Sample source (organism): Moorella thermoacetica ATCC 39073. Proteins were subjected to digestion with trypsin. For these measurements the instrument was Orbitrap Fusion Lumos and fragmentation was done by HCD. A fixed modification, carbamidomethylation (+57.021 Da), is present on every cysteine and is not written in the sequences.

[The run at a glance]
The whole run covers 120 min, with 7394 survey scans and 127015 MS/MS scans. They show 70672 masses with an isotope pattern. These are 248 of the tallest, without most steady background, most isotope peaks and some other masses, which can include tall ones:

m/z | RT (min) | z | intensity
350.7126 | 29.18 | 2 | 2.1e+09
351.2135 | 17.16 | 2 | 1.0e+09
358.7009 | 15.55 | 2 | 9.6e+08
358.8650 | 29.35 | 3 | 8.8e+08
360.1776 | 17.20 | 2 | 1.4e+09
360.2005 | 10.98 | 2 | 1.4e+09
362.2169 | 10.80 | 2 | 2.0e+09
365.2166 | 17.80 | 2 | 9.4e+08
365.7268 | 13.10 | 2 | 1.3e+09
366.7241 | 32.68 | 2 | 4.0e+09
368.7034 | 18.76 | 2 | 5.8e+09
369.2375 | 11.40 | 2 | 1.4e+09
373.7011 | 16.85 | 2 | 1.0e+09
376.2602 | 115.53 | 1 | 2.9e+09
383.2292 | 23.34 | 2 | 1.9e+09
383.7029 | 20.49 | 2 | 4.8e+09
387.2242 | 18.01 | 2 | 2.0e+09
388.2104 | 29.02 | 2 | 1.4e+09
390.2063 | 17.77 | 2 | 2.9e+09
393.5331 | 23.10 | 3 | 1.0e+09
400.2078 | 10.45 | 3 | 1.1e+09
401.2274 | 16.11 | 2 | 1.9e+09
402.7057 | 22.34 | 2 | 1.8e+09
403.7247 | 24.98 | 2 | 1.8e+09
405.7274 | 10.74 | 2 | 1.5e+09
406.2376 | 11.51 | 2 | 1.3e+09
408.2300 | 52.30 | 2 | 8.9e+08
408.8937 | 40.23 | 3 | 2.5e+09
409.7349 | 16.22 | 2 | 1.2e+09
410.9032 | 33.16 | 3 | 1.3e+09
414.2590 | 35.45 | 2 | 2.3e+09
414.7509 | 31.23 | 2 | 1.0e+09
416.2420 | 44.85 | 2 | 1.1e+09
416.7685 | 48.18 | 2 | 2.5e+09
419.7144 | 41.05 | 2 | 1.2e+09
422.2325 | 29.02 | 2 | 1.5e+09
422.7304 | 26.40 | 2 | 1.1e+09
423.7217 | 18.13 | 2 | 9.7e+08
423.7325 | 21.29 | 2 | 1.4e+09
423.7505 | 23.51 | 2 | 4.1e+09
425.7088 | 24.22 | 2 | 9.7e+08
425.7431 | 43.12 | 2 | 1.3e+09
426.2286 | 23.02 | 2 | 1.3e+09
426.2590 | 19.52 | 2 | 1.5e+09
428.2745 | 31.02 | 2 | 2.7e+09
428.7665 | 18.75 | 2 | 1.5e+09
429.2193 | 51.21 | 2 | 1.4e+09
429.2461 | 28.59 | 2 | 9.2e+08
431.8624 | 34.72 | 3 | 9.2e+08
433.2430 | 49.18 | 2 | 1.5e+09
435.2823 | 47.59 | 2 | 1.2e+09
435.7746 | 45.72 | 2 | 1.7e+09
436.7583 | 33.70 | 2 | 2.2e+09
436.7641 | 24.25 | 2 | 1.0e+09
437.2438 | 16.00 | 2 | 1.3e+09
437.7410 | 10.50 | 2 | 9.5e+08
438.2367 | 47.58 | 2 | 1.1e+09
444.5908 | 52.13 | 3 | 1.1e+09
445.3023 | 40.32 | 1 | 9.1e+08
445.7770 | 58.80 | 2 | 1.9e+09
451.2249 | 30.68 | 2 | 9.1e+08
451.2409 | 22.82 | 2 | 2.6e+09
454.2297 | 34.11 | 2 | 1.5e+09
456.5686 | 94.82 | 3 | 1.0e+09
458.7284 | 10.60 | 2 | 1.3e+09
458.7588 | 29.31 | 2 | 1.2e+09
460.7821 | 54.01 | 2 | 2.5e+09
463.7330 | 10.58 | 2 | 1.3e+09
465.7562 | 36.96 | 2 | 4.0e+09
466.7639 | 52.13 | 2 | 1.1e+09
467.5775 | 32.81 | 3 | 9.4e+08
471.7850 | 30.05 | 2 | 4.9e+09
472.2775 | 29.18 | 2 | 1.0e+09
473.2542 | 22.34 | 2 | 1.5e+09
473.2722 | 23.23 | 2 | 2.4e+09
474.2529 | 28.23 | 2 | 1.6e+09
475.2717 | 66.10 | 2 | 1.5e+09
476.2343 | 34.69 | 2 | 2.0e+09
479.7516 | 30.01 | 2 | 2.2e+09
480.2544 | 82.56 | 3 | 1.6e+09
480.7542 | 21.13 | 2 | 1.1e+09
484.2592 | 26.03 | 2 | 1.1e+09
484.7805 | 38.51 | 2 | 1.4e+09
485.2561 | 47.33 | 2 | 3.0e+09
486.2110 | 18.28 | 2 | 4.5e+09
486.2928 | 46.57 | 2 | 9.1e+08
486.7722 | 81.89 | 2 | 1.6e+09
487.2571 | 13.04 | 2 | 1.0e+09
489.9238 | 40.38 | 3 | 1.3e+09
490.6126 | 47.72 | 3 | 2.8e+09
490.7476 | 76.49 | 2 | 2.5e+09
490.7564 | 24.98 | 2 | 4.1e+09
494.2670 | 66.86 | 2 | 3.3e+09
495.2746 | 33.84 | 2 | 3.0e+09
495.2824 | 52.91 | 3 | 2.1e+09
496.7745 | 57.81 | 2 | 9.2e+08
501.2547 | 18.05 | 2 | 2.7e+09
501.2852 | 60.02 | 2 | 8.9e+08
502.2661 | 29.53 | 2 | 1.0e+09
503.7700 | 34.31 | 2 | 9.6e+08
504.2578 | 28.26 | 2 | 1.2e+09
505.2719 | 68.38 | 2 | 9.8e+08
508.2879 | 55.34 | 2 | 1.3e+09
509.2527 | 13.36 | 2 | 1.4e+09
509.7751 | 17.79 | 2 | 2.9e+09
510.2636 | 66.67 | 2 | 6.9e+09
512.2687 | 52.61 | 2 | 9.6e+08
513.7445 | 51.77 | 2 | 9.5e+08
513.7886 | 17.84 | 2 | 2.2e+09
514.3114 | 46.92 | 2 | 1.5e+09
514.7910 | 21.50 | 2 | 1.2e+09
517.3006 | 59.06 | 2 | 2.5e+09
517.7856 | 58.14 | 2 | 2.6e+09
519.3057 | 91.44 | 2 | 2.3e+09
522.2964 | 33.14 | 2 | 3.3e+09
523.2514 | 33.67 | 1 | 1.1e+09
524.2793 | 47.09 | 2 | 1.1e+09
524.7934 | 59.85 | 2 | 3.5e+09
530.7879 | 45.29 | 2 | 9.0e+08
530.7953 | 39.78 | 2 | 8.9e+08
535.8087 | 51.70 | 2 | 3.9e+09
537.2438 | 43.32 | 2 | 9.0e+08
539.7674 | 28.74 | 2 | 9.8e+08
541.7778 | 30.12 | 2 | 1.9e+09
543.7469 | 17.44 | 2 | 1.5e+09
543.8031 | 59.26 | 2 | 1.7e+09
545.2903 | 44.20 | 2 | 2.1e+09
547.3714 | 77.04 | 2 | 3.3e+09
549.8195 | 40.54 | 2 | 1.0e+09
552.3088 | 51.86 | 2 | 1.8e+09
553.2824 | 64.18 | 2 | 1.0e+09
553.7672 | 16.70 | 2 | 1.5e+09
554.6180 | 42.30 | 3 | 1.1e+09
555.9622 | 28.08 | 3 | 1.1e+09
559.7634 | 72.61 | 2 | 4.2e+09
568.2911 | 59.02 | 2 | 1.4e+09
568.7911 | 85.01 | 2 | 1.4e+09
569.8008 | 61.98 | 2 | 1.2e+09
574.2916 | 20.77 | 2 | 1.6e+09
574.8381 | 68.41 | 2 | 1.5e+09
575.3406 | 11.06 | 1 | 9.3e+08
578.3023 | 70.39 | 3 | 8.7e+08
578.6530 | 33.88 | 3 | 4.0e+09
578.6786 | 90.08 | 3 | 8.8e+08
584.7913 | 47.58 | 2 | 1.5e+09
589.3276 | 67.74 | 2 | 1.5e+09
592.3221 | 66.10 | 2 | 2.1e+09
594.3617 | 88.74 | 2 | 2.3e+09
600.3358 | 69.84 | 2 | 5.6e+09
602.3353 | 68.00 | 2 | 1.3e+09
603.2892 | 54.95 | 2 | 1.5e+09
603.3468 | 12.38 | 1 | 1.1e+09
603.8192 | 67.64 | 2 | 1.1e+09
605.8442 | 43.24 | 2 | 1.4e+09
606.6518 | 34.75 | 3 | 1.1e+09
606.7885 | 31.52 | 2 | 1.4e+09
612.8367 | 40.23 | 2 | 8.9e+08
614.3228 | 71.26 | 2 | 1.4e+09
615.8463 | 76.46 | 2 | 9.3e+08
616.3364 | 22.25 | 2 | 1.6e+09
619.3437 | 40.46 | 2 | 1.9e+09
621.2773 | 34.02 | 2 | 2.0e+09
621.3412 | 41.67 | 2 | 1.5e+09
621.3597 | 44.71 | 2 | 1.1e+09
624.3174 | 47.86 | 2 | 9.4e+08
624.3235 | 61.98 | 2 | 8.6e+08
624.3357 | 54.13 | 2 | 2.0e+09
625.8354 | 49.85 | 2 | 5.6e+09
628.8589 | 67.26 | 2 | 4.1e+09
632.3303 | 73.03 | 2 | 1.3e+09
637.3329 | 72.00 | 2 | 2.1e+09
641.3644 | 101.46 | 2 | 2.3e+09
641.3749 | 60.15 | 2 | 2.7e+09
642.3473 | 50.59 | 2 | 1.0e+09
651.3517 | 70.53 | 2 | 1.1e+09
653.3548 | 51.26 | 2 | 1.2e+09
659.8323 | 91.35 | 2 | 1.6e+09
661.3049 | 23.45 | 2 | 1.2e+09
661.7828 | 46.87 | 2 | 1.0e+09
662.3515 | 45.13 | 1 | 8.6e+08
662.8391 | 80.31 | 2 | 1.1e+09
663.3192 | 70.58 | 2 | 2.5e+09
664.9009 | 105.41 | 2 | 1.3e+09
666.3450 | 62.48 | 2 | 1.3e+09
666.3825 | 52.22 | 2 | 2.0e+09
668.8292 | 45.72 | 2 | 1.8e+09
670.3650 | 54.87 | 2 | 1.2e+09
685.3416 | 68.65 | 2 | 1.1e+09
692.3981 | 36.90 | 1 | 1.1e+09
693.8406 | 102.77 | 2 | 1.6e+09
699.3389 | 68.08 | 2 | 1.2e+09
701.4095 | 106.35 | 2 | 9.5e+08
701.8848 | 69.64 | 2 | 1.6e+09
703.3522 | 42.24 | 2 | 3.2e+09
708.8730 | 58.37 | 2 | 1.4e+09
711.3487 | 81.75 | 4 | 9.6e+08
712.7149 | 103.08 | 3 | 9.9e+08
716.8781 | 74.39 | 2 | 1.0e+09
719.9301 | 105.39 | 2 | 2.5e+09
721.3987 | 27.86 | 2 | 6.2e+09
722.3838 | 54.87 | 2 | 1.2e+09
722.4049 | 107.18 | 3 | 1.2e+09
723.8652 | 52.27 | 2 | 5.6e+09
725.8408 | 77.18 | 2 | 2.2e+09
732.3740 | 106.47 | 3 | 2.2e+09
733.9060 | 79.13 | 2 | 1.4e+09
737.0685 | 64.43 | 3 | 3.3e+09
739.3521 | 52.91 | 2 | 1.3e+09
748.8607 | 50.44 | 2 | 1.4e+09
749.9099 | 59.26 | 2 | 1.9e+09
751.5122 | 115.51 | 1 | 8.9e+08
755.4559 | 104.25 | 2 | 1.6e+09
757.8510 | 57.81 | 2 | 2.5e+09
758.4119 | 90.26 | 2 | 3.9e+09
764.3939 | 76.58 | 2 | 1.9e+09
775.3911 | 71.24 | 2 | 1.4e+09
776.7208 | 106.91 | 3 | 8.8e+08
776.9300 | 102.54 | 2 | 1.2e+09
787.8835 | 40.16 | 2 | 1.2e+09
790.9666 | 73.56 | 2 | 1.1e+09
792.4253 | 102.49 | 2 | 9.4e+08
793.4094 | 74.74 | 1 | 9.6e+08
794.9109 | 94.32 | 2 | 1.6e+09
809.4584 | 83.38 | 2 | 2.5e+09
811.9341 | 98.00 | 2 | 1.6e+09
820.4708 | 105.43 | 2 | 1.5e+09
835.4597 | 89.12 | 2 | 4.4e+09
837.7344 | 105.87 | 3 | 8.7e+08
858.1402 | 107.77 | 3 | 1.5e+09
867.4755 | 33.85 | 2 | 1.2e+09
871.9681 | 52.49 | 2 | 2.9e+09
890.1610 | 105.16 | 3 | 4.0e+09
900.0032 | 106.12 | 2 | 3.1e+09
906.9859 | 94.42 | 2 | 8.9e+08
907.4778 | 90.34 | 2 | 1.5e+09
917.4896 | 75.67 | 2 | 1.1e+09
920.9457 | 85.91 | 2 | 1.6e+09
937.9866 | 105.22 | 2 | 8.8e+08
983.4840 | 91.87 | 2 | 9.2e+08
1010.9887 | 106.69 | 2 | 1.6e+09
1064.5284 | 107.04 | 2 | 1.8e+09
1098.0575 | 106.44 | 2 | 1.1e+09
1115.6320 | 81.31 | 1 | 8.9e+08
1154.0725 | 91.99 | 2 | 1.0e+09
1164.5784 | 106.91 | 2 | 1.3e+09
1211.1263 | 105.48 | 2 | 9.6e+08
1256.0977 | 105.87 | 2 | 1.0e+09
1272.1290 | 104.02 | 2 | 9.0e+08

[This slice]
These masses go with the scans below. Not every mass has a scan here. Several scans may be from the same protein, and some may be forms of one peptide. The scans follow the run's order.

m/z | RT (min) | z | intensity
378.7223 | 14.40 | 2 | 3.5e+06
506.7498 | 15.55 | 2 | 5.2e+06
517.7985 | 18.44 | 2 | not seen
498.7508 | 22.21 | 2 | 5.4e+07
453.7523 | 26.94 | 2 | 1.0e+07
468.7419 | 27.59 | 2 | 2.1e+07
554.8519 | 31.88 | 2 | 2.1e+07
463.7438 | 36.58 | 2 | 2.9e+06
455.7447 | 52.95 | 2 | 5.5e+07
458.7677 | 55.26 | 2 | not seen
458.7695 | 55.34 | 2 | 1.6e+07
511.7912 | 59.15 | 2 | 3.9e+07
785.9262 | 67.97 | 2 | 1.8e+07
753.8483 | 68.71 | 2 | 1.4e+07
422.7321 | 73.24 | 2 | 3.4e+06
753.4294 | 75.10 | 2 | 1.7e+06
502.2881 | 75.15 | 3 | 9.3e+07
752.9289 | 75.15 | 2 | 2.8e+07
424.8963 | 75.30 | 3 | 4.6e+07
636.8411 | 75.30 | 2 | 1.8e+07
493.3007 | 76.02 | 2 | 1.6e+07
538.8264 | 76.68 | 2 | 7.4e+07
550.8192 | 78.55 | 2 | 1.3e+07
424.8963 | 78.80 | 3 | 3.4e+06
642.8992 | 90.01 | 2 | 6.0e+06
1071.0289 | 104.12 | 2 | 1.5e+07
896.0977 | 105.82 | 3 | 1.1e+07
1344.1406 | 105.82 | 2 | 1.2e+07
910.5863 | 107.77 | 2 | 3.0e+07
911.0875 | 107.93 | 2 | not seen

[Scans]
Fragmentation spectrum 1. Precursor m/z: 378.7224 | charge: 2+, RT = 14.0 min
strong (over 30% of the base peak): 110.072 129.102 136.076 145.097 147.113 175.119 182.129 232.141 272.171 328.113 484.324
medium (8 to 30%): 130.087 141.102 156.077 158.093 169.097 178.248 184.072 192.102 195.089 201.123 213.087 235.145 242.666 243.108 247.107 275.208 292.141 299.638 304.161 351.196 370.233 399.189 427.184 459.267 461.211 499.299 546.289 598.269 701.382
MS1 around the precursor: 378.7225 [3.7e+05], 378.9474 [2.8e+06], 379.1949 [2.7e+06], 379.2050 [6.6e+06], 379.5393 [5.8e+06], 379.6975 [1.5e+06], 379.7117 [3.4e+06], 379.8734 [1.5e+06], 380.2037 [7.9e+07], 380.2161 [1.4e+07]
Interpreted peaks:
158.09	y1-NH3
175.12	y1
184.07	b3-H2O
242.67	y4²⁺
484.32	y4
Possible sequences: {"GGSAPLVR": "90%"}
From: Uncharacterized protein (Moth_1442, Q2RII6)

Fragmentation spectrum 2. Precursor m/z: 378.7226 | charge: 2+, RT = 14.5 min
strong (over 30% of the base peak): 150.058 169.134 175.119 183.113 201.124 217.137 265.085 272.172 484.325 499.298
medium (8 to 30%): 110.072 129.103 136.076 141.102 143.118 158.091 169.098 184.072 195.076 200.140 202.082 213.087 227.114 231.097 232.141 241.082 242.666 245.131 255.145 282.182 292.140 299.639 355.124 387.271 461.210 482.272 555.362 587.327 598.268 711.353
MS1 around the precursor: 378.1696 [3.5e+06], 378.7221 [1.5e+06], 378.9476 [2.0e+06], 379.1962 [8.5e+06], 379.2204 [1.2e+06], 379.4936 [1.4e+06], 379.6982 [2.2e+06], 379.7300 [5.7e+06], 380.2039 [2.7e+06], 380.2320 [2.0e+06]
Same precursor as scan 1 and at about the same time. Shared peaks include scan 1's y1, y4 and y4²⁺.
Interpreted peaks:
158.09	y1-NH3
175.12	y1
184.07	b3-H2O
202.08	b3
242.67	y4²⁺
282.18	internal APL
387.27	y3
484.33	y4
555.36	y5
Possible sequences: {"GGSAPLVR": "95%"}
From: Uncharacterized protein (Moth_1442, Q2RII6)

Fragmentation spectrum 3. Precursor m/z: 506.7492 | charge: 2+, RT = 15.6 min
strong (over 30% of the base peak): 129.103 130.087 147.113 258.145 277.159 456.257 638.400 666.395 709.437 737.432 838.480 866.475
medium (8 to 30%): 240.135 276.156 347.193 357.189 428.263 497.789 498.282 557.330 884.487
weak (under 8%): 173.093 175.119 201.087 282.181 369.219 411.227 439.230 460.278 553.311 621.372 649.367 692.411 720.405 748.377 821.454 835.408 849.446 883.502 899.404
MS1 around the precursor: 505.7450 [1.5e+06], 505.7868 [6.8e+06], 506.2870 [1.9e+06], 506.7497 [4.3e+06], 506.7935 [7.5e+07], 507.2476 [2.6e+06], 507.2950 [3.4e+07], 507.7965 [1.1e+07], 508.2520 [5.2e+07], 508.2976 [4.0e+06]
Interpreted peaks:
175.12	y1
748.38	y6-CH4SO
835.41	y7-CH4SO
899.40	y7
Possible sequences: {"ISAYM[Oxidation]QQR": "90%"}
From: NADH-quinone oxidoreductase subunit H (nuoH, Q2RJU3)
Probable co-eluting peptide: RAEVPLAEK (2+, m/z 506.79): y1 147.11, y2 276.16, y3 347.19, b3 357.19, b4 456.26, y4 460.28, b5 553.31, y5 557.33, b6 666.40, b7 737.43, b8 866.48

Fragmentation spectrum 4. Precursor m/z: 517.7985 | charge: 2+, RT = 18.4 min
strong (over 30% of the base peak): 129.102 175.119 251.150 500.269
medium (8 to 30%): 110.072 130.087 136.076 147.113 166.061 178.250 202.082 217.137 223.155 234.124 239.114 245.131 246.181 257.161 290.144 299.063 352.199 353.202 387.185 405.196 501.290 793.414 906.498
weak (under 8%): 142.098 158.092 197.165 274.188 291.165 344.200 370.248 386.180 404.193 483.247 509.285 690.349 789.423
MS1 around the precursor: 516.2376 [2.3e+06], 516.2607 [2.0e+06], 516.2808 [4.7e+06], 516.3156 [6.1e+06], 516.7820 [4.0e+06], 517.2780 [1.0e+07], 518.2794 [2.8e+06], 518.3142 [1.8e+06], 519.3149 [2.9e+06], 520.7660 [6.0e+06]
Interpreted peaks:
129.10	y1-H2O
130.09	y1-NH3
147.11	y1
246.18	y2
509.29	parent-NH3²⁺
690.35	b6
789.42	b7
793.41	y7
906.50	y8
Possible sequences: {"KLTESMVVK": "90%"}
From: Uncharacterized protein (Moth_2060, Q2RGT3)

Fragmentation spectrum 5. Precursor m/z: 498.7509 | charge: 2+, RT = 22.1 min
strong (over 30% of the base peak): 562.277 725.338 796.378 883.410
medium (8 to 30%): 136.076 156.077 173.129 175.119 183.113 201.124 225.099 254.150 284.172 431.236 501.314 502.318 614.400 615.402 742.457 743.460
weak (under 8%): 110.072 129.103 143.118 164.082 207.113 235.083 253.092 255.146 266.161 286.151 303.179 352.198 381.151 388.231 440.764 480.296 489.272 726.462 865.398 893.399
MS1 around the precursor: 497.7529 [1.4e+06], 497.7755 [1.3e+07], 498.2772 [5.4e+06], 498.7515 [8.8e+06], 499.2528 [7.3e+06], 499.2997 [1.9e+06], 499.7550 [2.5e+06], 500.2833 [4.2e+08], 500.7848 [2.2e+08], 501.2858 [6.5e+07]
Interpreted peaks:
136.08	immonium Y
173.13	a2
175.12	y1
183.11	b2-H2O
201.12	b2
254.15	b3-H2O
286.15	y2-NH3
303.18	y2
431.24	y3
562.28	y4
725.34	y5
796.38	y6
865.40	y7-H2O
883.41	y7
Possible sequences: {"ISAYMQQR": "99%"}
From: NADH-quinone oxidoreductase subunit H (nuoH, Q2RJU3)
Probable co-eluting peptide: DHQLLAAAR (2+, m/z 497.77): b2 253.09, b3 381.15, y4 388.23, y5 501.31, y6 614.40, y7 742.46

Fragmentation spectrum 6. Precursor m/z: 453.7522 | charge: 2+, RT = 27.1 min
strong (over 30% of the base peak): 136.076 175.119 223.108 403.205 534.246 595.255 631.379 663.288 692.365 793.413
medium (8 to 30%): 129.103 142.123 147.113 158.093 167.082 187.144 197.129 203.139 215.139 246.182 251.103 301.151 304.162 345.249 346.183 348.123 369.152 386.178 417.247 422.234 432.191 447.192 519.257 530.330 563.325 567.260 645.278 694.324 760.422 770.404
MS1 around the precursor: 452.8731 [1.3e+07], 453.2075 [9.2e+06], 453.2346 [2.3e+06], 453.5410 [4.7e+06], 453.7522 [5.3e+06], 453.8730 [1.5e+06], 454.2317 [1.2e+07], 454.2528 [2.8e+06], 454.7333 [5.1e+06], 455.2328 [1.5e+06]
Relative to scan 4, this peptide measures about 128.09 Da lighter. Recurring here: that scan's y1, y2 and y7.
Interpreted peaks:
129.10	y1-H2O
147.11	y1
187.14	a2
197.13	b2-H2O
215.14	b2
246.18	y2
345.25	y3
348.12	internal ESM
447.19	internal ESMV
563.33	y5
692.37	y6
793.41	y7
Possible sequences: {"LTESMVVK": "99%"}
From: Uncharacterized protein (Moth_2060, Q2RGT3)
Probable co-eluting peptide: KGDMYVEMGGNR (3+, m/z 452.87): y1 175.12, b3 301.15, y3 346.18, y4 403.21, b4 432.19, y5 534.25, b5 595.26, y6 663.29, b6 694.32

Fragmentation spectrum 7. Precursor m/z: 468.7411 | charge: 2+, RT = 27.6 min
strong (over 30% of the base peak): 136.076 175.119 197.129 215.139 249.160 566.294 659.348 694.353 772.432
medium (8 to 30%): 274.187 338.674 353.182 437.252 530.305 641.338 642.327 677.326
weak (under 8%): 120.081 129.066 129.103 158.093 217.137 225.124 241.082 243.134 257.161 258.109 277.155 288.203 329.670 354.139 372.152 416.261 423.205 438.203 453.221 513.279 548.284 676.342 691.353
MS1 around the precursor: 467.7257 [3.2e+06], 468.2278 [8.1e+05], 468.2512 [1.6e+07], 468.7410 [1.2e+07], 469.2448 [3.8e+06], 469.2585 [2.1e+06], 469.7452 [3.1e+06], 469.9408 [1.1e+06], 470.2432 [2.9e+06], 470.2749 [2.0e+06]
Interpreted peaks:
136.08	immonium Y
158.09	y1-NH3
175.12	y1
215.14	a2
225.12	b2-H2O
243.13	b2
257.16	y2-NH3
258.11	internal QE
274.19	y2
338.67	y5-H2O²⁺
353.18	b3-H2O
437.25	y3
548.28	y4-H2O
566.29	y4
676.34	y5-H2O
677.33	y5-NH3
694.35	y5
Possible sequences: {"EIQEYVR": "90%"}
From: Uncharacterized protein (Moth_2060, Q2RGT3)
Probable co-eluting peptide: YLENQLR (2+, m/z 468.25): b2 277.16, y2 288.20, y3 416.26, y4 530.31, y5 659.35, y6 772.43

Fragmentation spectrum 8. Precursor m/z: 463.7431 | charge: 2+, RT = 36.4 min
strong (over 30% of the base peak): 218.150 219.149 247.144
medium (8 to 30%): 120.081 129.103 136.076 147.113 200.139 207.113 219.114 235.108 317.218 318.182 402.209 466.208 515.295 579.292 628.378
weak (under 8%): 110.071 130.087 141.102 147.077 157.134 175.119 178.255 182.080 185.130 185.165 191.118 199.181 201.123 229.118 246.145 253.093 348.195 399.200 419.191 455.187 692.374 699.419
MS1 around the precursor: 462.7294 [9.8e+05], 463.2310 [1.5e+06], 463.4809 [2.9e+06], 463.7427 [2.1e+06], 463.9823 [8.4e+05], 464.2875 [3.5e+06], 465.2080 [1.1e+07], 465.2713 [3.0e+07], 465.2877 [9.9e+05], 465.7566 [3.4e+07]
Interpreted peaks:
136.08	immonium Y
175.12	y1
207.11	a2
235.11	b2
348.20	b3
402.21	y4-CH4SO
466.21	y4
515.30	y5-CH4SO
579.29	y5
628.38	y6-CH4SO
692.37	y6
699.42	y7-CH4SO
Possible sequences: {"YALLGSM[Oxidation]R": "99%"}
From: NADH-quinone oxidoreductase subunit H (nuoH, Q2RJU3)

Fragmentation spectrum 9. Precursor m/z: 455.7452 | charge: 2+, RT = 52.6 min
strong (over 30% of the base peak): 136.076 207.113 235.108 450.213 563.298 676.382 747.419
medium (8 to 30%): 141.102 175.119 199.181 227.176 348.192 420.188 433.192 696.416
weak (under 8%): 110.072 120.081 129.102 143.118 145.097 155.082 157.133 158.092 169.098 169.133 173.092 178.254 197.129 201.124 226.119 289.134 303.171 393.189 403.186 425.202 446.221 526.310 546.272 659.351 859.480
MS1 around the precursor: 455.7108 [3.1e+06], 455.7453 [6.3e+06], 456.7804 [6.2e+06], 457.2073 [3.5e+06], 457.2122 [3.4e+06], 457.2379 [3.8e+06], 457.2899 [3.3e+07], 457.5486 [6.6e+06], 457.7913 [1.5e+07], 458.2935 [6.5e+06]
Compared with scan 8, this peptide measures about 16.00 Da lighter. The peaks in common include scan 8's b2, b3 and y1. Moved by the same mass: scan 8's y4 to 450.21, y5 to 563.30, y6 to 676.38.
Interpreted peaks:
136.08	immonium Y
158.09	y1-NH3
175.12	y1
199.18	internal LL-CO
207.11	a2
227.18	internal LL
235.11	b2
289.13	y2-NH3
348.19	b3
393.19	y3
450.21	y4
546.27	y5-NH3
563.30	y5
659.35	y6-NH3
676.38	y6
747.42	y7
Possible sequences: {"YALLGSMR": "99%"}
From: NADH-quinone oxidoreductase subunit H (nuoH, Q2RJU3)

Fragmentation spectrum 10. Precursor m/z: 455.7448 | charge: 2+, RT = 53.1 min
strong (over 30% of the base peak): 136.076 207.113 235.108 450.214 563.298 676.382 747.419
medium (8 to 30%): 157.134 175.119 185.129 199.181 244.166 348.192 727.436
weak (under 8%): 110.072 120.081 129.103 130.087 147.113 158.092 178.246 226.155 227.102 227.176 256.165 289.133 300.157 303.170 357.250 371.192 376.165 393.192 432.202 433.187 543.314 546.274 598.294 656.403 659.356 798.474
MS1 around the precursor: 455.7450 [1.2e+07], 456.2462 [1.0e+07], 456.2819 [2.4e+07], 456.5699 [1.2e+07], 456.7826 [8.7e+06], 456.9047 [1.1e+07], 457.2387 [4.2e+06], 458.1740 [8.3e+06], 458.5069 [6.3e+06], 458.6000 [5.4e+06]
The same precursor as scan 9 and at about the same time. Recurring here: that scan's b2, b3, y1, y3, y4, y5, y6 and y7.
Interpreted peaks:
136.08	immonium Y
157.13	internal AL-CO
158.09	y1-NH3
175.12	y1
185.13	internal AL
199.18	internal LL-CO
207.11	a2
227.18	internal LL
235.11	b2
289.13	y2-NH3
348.19	b3
376.17	y3-NH3
393.19	y3
432.20	y4-H2O
433.19	y4-NH3
450.21	y4
546.27	y5-NH3
563.30	y5
659.36	y6-NH3
676.38	y6
747.42	y7
Possible sequences: {"YALLGSMR": "99%"}
From: NADH-quinone oxidoreductase subunit H (nuoH, Q2RJU3)

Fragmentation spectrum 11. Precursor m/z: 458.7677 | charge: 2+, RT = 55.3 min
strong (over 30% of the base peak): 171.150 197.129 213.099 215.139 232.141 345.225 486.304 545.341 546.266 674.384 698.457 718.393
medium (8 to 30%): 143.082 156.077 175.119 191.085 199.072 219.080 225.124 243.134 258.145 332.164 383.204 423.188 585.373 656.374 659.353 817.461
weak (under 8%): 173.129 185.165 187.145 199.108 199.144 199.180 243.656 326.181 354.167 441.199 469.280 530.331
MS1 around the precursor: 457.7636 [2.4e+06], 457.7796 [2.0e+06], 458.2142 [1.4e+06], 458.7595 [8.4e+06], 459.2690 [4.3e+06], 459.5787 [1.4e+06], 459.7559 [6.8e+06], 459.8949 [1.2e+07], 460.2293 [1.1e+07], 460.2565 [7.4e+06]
Interpreted peaks:
175.12	y1
191.09	a2
219.08	b2
243.66	y4²⁺
332.16	b3
469.28	y4-NH3
486.30	y4
585.37	y5
698.46	y6
Possible sequences: {"SMLVPTLR": "75%"}
From: Uncharacterized protein (Moth_2060, Q2RGT3), if the peptide is right

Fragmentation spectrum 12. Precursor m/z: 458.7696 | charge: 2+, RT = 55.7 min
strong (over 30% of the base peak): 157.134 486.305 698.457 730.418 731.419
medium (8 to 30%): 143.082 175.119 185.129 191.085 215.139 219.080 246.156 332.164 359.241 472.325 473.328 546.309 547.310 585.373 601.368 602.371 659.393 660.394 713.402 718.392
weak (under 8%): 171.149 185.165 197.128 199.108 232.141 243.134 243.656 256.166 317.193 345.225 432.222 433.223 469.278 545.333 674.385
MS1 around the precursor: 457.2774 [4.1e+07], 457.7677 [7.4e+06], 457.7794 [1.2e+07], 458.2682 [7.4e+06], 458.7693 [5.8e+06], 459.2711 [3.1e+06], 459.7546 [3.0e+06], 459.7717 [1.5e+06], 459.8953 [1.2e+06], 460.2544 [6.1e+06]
Interpreted peaks:
175.12	y1
191.09	a2
219.08	b2
243.66	y4²⁺
332.16	b3
469.28	y4-NH3
486.31	y4
585.37	y5
698.46	y6
Possible sequences: {"SMLVPTLR": "80%"}
From: Uncharacterized protein (Moth_2060, Q2RGT3), if the peptide is right

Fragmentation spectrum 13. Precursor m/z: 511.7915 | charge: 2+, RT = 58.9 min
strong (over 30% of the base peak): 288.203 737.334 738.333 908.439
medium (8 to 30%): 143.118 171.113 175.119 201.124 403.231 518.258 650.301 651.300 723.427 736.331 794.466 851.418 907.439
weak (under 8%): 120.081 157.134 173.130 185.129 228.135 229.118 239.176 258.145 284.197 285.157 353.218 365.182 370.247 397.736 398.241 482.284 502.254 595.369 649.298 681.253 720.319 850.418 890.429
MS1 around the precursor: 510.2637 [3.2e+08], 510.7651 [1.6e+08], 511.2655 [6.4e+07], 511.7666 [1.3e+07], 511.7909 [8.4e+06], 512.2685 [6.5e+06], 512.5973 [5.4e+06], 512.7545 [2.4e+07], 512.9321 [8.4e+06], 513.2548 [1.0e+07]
Interpreted peaks:
175.12	y1
201.12	a2
229.12	b2
397.74	y8²⁺
482.28	y4
595.37	y5
723.43	y7
794.47	y8
Possible sequences: {"DIAGALGLHR": "90%"}
From: Uncharacterized protein (Moth_1442, Q2RII6)
Probable co-eluting peptide: IGLSMDDLR (2+, m/z 510.26): b2 171.11, b3 284.20, y2 288.20, y3 403.23, y4 518.26, y5 649.30, y6 736.33

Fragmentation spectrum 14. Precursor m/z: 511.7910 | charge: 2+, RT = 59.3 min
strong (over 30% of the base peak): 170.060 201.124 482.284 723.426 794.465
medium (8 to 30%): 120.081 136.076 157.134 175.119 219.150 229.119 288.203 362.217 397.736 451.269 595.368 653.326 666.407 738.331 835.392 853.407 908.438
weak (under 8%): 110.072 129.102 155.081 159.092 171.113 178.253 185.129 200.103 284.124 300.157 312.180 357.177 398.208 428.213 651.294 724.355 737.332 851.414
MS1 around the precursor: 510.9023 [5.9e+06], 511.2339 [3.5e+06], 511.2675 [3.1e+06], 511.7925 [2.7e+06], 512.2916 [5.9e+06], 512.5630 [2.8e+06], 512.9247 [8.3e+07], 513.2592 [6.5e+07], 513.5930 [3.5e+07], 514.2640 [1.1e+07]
Same precursor as scan 13 and at about the same time. Shared peaks include that scan's b2, y1, y4, y5, y7, y8 and y8²⁺.
Interpreted peaks:
110.07	immonium H
157.13	internal IA-CO
171.11	internal LG
175.12	y1
185.13	internal IA
200.10	internal AGA
201.12	a2
229.12	b2
300.16	b3
312.18	y2
357.18	b4
362.22	y7²⁺
397.74	y8²⁺
428.21	b5
482.28	y4
595.37	y5
666.41	y6
723.43	y7
794.47	y8
Possible sequences: {"DIAGALGLHR": "99%"}
From: Uncharacterized protein (Moth_1442, Q2RII6)

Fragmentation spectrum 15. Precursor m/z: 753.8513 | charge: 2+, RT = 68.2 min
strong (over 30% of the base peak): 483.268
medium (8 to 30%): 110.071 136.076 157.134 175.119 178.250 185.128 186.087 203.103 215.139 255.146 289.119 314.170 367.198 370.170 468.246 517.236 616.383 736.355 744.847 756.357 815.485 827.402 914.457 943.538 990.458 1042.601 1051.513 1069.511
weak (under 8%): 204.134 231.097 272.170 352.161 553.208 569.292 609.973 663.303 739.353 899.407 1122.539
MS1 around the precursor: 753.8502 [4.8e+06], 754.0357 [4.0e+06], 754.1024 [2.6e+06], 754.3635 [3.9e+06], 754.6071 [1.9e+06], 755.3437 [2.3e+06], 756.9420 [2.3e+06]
Interpreted peaks: no ion series assigned
Possible sequences: none found

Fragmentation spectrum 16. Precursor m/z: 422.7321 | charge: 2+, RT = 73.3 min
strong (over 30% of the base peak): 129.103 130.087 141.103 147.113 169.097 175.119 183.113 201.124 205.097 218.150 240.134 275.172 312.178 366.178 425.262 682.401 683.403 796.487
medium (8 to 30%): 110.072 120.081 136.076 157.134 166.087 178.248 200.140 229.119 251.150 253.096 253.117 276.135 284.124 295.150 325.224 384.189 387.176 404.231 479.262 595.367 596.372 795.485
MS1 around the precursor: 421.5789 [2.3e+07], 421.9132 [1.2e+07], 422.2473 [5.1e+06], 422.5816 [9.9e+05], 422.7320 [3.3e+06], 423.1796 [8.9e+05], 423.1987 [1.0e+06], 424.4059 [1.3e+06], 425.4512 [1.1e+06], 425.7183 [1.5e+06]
Interpreted peaks:
110.07	immonium H
120.08	immonium F
166.09	y1
201.12	a2
229.12	b2
240.13	b4²⁺
253.12	y2
366.18	b3
479.26	b4
Possible sequences: {"IDHLLSF": "95%"}
From: NADH-quinone oxidoreductase subunit H (nuoH, Q2RJU3)

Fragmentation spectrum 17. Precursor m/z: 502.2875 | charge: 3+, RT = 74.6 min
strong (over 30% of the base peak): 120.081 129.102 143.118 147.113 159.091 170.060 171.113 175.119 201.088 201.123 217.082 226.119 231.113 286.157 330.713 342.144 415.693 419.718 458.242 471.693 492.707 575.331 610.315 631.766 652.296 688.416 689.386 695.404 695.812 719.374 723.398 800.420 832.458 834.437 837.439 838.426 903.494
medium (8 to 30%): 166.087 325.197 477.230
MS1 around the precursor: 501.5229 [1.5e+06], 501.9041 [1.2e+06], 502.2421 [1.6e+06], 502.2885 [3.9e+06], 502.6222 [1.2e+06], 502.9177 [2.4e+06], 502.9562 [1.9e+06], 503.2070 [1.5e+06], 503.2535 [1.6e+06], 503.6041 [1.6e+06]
Interpreted peaks:
129.10	y1-H2O
143.12	a2
147.11	y1
171.11	b2
575.33	b6
688.42	b7
689.39	y7
800.42	y8-NH3
Possible sequences: {"LGPHGLLQSVADAVK": "90%"}
From: NADH-quinone oxidoreductase subunit H (nuoH, Q2RJU3)

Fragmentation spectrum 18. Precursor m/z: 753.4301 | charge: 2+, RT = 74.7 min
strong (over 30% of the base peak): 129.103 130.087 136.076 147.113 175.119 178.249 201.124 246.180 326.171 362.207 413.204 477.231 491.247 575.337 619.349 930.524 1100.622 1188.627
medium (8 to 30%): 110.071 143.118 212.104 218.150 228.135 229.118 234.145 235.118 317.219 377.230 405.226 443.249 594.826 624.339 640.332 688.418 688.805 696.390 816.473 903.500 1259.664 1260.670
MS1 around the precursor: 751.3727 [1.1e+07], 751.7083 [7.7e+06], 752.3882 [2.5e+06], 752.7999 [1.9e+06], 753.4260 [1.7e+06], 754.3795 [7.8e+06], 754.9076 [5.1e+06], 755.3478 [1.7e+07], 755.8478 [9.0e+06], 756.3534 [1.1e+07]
Interpreted peaks:
110.07	immonium H
129.10	y1-H2O
130.09	y1-NH3
143.12	a2
147.11	y1
235.12	internal PH
246.18	y2
317.22	y3
377.23	a4
405.23	b4
443.25	b9-H2O²⁺
575.34	b6
594.83	b12²⁺
619.35	y12²⁺
688.42	b7
696.39	y14²⁺
816.47	b8
903.50	b9
930.52	y9
1100.62	y11
1188.63	b12
1259.66	b13
1260.67	b13 isotope
Possible sequences: {"LGPHGLLQSVADAVK selected as M+1": "99%"}
From: NADH-quinone oxidoreductase subunit H (nuoH, Q2RJU3)

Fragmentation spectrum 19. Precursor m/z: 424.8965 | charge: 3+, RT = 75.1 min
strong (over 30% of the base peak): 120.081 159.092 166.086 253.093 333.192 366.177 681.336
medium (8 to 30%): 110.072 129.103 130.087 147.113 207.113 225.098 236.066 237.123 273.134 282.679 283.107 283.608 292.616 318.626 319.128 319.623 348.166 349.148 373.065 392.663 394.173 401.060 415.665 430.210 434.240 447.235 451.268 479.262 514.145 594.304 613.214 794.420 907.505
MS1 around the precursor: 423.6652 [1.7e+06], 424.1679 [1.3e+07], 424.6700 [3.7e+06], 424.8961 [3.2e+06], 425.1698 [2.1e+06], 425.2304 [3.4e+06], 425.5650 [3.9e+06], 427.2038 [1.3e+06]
Against scan 16, this peptide measures about 428.22 Da heavier. The peaks in common include scan 16's b3 and b4. Shifted by that mass: scan 16's y1 to 594.30 (y4 here), y2 to 681.34 (y5 here).
Interpreted peaks:
110.07	immonium H
120.08	immonium F
129.10	y1-H2O
130.09	y1-NH3
147.11	y1
159.09	immonium W
225.10	internal DH-CO
253.09	internal DH
333.19	y2
348.17	b3-H2O
349.15	internal SFN
366.18	b3
430.21	y3-NH3
447.24	y3
451.27	a4
479.26	b4
594.30	y4
681.34	y5
794.42	y6
907.51	y7
Possible sequences: {"IDHLLSFNWK": "99%"}
From: NADH-quinone oxidoreductase subunit H (nuoH, Q2RJU3)

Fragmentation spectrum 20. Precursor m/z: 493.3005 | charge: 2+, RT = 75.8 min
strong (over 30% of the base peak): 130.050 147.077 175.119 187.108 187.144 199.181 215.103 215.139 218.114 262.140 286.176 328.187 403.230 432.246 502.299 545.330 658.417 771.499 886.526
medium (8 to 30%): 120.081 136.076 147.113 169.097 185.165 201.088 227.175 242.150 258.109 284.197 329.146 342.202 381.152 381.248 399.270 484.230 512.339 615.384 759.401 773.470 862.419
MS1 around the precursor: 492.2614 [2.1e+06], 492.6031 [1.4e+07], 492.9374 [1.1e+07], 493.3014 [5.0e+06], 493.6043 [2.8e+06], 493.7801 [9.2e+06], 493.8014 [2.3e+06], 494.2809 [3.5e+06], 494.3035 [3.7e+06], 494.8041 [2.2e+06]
Interpreted peaks:
147.11	y1
187.11	a2
215.10	b2
262.14	y2
284.20	internal LIG
328.19	b3
342.20	internal DLL
432.25	y4
545.33	y5
658.42	y6
771.50	y7
886.53	y8
Possible sequences: {"VDLLIGIDK": "99%"}
From: Uncharacterized protein (Moth_2060, Q2RGT3)

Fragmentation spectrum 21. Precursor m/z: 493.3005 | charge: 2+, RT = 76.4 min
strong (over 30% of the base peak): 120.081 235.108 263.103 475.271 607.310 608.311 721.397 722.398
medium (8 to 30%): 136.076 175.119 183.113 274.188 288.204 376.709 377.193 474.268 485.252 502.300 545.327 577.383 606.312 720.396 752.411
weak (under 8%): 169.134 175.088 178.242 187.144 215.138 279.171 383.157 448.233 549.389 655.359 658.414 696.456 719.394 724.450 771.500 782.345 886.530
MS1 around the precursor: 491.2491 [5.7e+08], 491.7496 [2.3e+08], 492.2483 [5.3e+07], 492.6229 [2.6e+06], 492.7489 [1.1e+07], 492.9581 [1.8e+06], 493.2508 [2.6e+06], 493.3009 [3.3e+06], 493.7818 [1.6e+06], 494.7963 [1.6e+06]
The same precursor as scan 20. Recurring here: scan 20's y5, y6, y7 and y8.
Interpreted peaks:
545.33	y5
658.41	y6
724.45	b7
771.50	y7
886.53	y8
Possible sequences: {"VDLLIGIDK": "90%"}
From: Uncharacterized protein (Moth_2060, Q2RGT3)

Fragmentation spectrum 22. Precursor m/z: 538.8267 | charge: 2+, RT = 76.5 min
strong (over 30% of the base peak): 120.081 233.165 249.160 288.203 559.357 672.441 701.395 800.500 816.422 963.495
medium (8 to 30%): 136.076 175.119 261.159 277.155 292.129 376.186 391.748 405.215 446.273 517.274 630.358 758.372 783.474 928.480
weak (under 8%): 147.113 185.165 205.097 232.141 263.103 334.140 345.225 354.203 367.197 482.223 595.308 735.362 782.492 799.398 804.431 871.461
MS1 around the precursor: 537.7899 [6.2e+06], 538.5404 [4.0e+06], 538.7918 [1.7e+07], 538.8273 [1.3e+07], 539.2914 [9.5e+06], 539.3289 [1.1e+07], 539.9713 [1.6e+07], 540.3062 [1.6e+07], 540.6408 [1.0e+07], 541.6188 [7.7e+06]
Interpreted peaks:
136.08	immonium Y
175.12	y1
232.14	y2
249.16	a2
277.16	b2
292.13	internal YQ
345.23	y3
391.75	y7-H2O²⁺
405.22	b3
446.27	y4
559.36	y5
672.44	y6
782.49	y7-H2O
783.47	y7-NH3
800.50	y7
Possible sequences: {"IYQLLTLGR": "99%"}
From: NADH-quinone oxidoreductase subunit H (nuoH, Q2RJU3)
Probable co-eluting peptide: FGLYLDGYK (2+, m/z 538.27): y1 147.11, b2 205.10, y3 367.20, y4 482.22, y5 595.31, y6 758.37, y7 871.46, y8 928.48

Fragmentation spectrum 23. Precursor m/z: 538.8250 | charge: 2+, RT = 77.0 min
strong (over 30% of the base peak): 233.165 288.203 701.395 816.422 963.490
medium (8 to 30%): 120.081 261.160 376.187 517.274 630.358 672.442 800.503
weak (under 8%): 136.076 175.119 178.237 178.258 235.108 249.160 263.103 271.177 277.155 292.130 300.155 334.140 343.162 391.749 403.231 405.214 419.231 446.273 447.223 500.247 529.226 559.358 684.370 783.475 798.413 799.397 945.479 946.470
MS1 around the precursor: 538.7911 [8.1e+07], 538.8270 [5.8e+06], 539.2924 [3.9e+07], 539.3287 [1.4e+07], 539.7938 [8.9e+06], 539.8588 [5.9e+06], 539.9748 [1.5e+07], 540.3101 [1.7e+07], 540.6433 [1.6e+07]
Same precursor as scan 22 and at about the same time. Recurring here: that scan's b2, b3, y1, y4, y5, y6 and y7.
Interpreted peaks:
136.08	immonium Y
175.12	y1
249.16	a2
271.18	y5-H2O²⁺
277.16	b2
391.75	y7-H2O²⁺
405.21	b3
446.27	y4
559.36	y5
672.44	y6
783.48	y7-NH3
800.50	y7
Possible sequences: {"IYQLLTLGR": "90%"}
From: NADH-quinone oxidoreductase subunit H (nuoH, Q2RJU3)
Probable co-eluting peptide: IFDALNDLR (2+, m/z 538.79): b2 261.16, y2 288.20, b3 376.19, y3 403.23, b4 447.22, y4 517.27, y5 630.36, y6 701.40, y7 816.42, y8 963.49

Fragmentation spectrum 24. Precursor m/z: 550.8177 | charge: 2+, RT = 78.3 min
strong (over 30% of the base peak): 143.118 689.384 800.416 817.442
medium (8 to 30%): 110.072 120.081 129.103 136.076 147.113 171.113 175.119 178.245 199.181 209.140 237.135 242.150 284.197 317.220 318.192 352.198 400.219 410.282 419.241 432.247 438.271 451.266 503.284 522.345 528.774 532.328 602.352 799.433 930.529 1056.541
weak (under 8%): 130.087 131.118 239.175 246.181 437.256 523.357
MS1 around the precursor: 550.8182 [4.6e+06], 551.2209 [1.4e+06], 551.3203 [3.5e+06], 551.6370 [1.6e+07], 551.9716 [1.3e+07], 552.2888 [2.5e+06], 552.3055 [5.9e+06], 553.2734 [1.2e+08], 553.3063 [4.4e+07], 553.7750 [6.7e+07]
Against scan 17, the neutral mass is about 404.22 Da lighter. Recurring here: scan 17's y1 and y7. Shifted by that mass: scan 17's b6 to 171.11 (b2 here), b7 to 284.20 (b3 here).
Interpreted peaks:
129.10	y1-H2O
130.09	y1-NH3
143.12	a2
147.11	y1
171.11	b2
242.15	internal LQ
246.18	y2
284.20	b3
317.22	y3
400.22	y8-H2O²⁺
432.25	y4
503.28	y5
602.35	y6
689.38	y7
799.43	y8-H2O
800.42	y8-NH3
817.44	y8
930.53	y9
Possible sequences: {"GLLQSVADAVK": "99%"}
From: NADH-quinone oxidoreductase subunit H (nuoH, Q2RJU3)

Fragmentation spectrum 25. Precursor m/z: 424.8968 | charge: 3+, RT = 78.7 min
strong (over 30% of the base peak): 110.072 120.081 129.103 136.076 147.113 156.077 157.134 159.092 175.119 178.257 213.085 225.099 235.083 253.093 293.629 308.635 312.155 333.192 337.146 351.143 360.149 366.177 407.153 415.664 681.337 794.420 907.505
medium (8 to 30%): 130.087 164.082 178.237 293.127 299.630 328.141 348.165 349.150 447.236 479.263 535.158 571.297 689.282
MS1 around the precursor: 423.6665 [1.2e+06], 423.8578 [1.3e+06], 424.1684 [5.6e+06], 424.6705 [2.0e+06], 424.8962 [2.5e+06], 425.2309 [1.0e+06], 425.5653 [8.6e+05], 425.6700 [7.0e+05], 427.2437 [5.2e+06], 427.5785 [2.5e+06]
Same precursor as scan 19, but 4 min later. The peaks in common include that scan's b3, b4, y1, y2, y3, y5, y6 and y7.
Interpreted peaks:
110.07	immonium H
120.08	immonium F
129.10	y1-H2O
130.09	y1-NH3
147.11	y1
159.09	immonium W
333.19	y2
348.17	b3-H2O
349.15	internal SFN
366.18	b3
447.24	y3
479.26	b4
571.30	y9-H2O²⁺
681.34	y5
794.42	y6
907.51	y7
Possible sequences: {"IDHLLSFNWK": "99%"}
From: NADH-quinone oxidoreductase subunit H (nuoH, Q2RJU3)

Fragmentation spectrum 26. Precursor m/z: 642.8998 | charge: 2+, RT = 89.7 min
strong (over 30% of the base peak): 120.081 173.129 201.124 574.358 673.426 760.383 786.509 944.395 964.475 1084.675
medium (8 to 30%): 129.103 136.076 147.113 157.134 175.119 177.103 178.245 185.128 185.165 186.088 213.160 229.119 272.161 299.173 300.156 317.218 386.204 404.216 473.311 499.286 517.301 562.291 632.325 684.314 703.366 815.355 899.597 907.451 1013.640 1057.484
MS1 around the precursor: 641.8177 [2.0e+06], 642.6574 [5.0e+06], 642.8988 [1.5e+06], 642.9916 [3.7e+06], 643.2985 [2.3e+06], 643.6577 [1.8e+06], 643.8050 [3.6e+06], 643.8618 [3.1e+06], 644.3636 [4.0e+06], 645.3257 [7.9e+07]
Interpreted peaks:
129.10	y1-H2O
147.11	y1
157.13	internal LA-CO
173.13	a2
185.13	internal LA
185.17	internal LV-CO
186.09	internal AN
201.12	b2
213.16	internal LV
272.16	b3
299.17	internal LAN
317.22	y3
386.20	b4
473.31	y5
499.29	b5
574.36	y6
673.43	y7
786.51	y8
899.60	y9
1013.64	y10
1084.68	y11
Possible sequences: {"SLANILVTGVGIK": "99%"}
From: NADH-quinone oxidoreductase subunit H (nuoH, Q2RJU3)

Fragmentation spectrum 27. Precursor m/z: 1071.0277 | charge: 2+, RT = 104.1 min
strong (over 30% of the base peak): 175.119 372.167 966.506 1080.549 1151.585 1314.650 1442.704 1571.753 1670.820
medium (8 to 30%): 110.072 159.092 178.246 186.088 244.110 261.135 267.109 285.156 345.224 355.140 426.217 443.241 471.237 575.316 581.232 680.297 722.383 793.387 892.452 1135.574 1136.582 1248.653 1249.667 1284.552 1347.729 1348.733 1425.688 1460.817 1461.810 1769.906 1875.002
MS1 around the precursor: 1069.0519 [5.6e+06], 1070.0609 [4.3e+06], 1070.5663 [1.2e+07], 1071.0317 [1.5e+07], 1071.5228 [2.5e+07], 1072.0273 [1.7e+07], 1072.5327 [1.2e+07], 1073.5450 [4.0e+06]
Interpreted peaks:
159.09	immonium W
175.12	y1
186.09	internal GQ
244.11	b2
285.16	internal GQV
345.22	y3
355.14	b3-NH3
372.17	b3
443.24	a4
471.24	b4
575.32	y5
722.38	y6
966.51	y8
1080.55	y9
1151.59	y10
1314.65	y11
1425.69	y12-NH3
1442.70	y12
1571.75	y13
1670.82	y14
Possible sequences: {"WGQVVEQYANPFFTEAVR": "99%"}
From: Uncharacterized protein (Moth_2060, Q2RGT3)
Probable co-eluting peptide: HEGEQVLVIGQYLEQLER (2+, m/z 1070.57): b2 267.11, b5 581.23, b6 680.30, b7 793.39, b8 892.45, y9 1135.57, y10 1248.65, y11 1347.73, y12 1460.82

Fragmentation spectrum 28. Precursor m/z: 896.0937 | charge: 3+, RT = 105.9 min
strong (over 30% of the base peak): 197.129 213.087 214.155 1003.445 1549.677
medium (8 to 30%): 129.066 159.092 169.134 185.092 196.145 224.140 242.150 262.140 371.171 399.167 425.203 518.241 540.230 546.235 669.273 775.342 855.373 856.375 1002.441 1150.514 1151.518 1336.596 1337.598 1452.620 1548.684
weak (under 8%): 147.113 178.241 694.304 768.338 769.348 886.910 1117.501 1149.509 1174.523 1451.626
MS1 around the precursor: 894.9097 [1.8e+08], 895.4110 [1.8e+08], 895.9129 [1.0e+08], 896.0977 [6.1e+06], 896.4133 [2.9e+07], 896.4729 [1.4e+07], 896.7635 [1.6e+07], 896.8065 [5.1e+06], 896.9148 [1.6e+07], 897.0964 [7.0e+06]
Interpreted peaks:
1002.44	y8-H2O
1117.50	y9
1174.52	y10
Possible sequences: {"APFDLVEGEQEIIAGPYTEYTGMR": "60%"}
From: NADH-quinone oxidoreductase subunit H (nuoH, Q2RJU3), if the peptide is right
Probable co-eluting peptide: QIPDWFFSVEDYDK (2+, m/z 894.91): y1 147.11, b2 242.15, y2 262.14, y3 425.20, y4 540.23, y5 669.27, y6 768.34, y7 855.37, y9 1149.51

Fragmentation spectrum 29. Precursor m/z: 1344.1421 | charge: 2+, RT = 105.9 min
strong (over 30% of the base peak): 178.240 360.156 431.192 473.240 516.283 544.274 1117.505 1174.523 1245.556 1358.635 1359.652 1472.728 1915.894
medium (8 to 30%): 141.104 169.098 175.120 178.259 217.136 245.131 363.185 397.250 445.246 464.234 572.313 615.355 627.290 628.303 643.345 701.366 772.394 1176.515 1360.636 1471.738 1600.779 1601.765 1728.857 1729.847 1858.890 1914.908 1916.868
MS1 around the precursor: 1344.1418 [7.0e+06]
Interpreted peaks:
141.10	a2
169.10	b2
175.12	y1
217.14	internal PF-CO
245.13	internal PF
360.16	internal PFD
363.19	y3
431.19	b4
464.23	y4
473.24	internal PFDL
516.28	a5
544.27	b5
572.31	internal PFDLV
615.36	a6
627.29	y5
643.35	b6
772.39	b7
1117.51	y9
1174.52	y10
1245.56	y11
1358.64	y12
1471.74	y13
1600.78	y14
1728.86	y15
1729.85	y15 isotope
1914.91	y17
Possible sequences: {"APFDLVEGEQEIIAGPYTEYTGMR selected as M+1": "98%"}
From: NADH-quinone oxidoreductase subunit H (nuoH, Q2RJU3)

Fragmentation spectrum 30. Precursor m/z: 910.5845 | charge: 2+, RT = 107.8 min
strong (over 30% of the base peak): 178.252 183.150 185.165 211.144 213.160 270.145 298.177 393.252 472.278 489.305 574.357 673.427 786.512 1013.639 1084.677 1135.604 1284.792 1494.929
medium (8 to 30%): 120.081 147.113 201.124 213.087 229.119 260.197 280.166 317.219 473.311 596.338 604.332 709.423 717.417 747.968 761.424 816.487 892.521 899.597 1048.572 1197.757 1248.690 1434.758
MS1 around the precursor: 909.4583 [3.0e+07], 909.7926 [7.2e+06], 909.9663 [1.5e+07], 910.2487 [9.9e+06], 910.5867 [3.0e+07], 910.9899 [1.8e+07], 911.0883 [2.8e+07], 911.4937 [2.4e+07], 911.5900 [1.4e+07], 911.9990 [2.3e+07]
Relative to scan 26, the neutral mass is about 535.37 Da heavier. Recurring here: that scan's y3, y5, y6, y7, y8, y9, y10 and y11.
Interpreted peaks:
147.11	y1
183.15	internal LP-CO
185.17	a2
201.12	internal LS
211.14	internal LP
213.16	b2
260.20	y2
280.17	internal PLS-H2O
298.18	internal PLS
317.22	y3
473.31	y5
574.36	y6
596.34	internal PLSLAN
673.43	y7
747.97	y15²⁺
786.51	y8
899.60	y9
1013.64	y10
1084.68	y11
1197.76	y12
1284.79	y13
1494.93	y15
Possible sequences: {"VLLPLSLANILVTGVGIK": "99%"}
From: NADH-quinone oxidoreductase subunit H (nuoH, Q2RJU3)
Probable co-eluting peptide: SSIVDALSTMVIDGTLAK (2+, m/z 910.99): y5 489.31, y6 604.33, y7 717.42, y8 816.49, y10 1048.57, y11 1135.60, y12 1248.69, y14 1434.76

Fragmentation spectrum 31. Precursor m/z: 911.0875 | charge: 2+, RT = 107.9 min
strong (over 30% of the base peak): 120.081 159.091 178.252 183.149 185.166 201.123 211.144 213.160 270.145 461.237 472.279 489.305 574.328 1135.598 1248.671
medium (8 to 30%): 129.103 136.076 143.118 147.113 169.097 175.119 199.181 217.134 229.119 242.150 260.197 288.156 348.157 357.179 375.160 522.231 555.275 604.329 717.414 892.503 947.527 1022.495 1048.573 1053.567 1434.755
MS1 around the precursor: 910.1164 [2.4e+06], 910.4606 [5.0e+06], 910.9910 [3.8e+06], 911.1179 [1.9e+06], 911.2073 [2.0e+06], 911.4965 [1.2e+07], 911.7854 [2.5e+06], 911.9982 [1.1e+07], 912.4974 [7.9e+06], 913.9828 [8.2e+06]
Interpreted peaks: no ion series assigned
Possible sequences: unidentified

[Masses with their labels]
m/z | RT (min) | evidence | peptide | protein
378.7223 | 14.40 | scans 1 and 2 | GGSAPLVR | Uncharacterized protein (Q2RII6)
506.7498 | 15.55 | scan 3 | ISAYM[Oxidation]QQR | nuoH
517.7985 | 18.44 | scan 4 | KLTESMVVK | Uncharacterized protein (Q2RGT3)
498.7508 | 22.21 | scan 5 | ISAYMQQR | nuoH
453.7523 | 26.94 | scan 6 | LTESMVVK | Uncharacterized protein (Q2RGT3)
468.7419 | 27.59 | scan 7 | EIQEYVR | Uncharacterized protein (Q2RGT3)
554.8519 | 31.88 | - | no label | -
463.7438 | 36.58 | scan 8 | YALLGSM[Oxidation]R | nuoH
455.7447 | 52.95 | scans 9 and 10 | YALLGSMR | nuoH
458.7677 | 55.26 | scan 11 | SMLVPTLR (uncertain) | Uncharacterized protein (Q2RGT3), if the peptide is right
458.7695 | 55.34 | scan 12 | SMLVPTLR (uncertain) | Uncharacterized protein (Q2RGT3), if the peptide is right
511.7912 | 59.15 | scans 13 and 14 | DIAGALGLHR | Uncharacterized protein (Q2RII6)
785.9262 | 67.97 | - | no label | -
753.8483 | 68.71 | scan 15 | no label | -
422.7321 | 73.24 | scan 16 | IDHLLSF | nuoH
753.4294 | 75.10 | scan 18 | LGPHGLLQSVADAVK selected as M+1 | nuoH
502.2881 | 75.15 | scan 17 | LGPHGLLQSVADAVK | nuoH
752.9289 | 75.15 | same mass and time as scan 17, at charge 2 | LGPHGLLQSVADAVK | nuoH
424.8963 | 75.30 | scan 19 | IDHLLSFNWK | nuoH
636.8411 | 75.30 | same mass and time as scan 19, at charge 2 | IDHLLSFNWK | nuoH
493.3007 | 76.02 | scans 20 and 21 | VDLLIGIDK | Uncharacterized protein (Q2RGT3)
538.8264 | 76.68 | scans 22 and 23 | IYQLLTLGR | nuoH
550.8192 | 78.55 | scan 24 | GLLQSVADAVK | nuoH
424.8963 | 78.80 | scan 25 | IDHLLSFNWK | nuoH
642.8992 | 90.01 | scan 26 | SLANILVTGVGIK | nuoH
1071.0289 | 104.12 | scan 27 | WGQVVEQYANPFFTEAVR | Uncharacterized protein (Q2RGT3)
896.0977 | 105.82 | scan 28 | APFDLVEGEQEIIAGPYTEYTGMR (uncertain) | nuoH, if the peptide is right
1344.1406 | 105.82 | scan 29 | APFDLVEGEQEIIAGPYTEYTGMR selected as M+1 | nuoH
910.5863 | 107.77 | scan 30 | VLLPLSLANILVTGVGIK | nuoH
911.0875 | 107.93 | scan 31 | no label | -

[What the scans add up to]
- Scans 1, 2, 13 and 14: 2 peptides of Uncharacterized protein (Moth_1442, Q2RII6). These scans cover residues 44-53 and 85-92 of its 353 residues.
- Scans 3, 5, 8, 9, 10, 16, 17, 18, 19, 22, 23, 24, 25, 26, 29 and 30: 10 peptides of NADH-quinone oxidoreductase subunit H (nuoH, Q2RJU3). These scans cover residues 56-63, 69-83, 158-165, 227-250 and 311-347 of its 348 residues. Scan 28 may belong here too.
- Scans 4, 6, 7, 20, 21 and 27: 5 peptides of Uncharacterized protein (Moth_2060, Q2RGT3). These scans cover residues 63-80, 89-95, 100-108 and 130-138 of its 184 residues. Scans 11 and 12 may belong here too.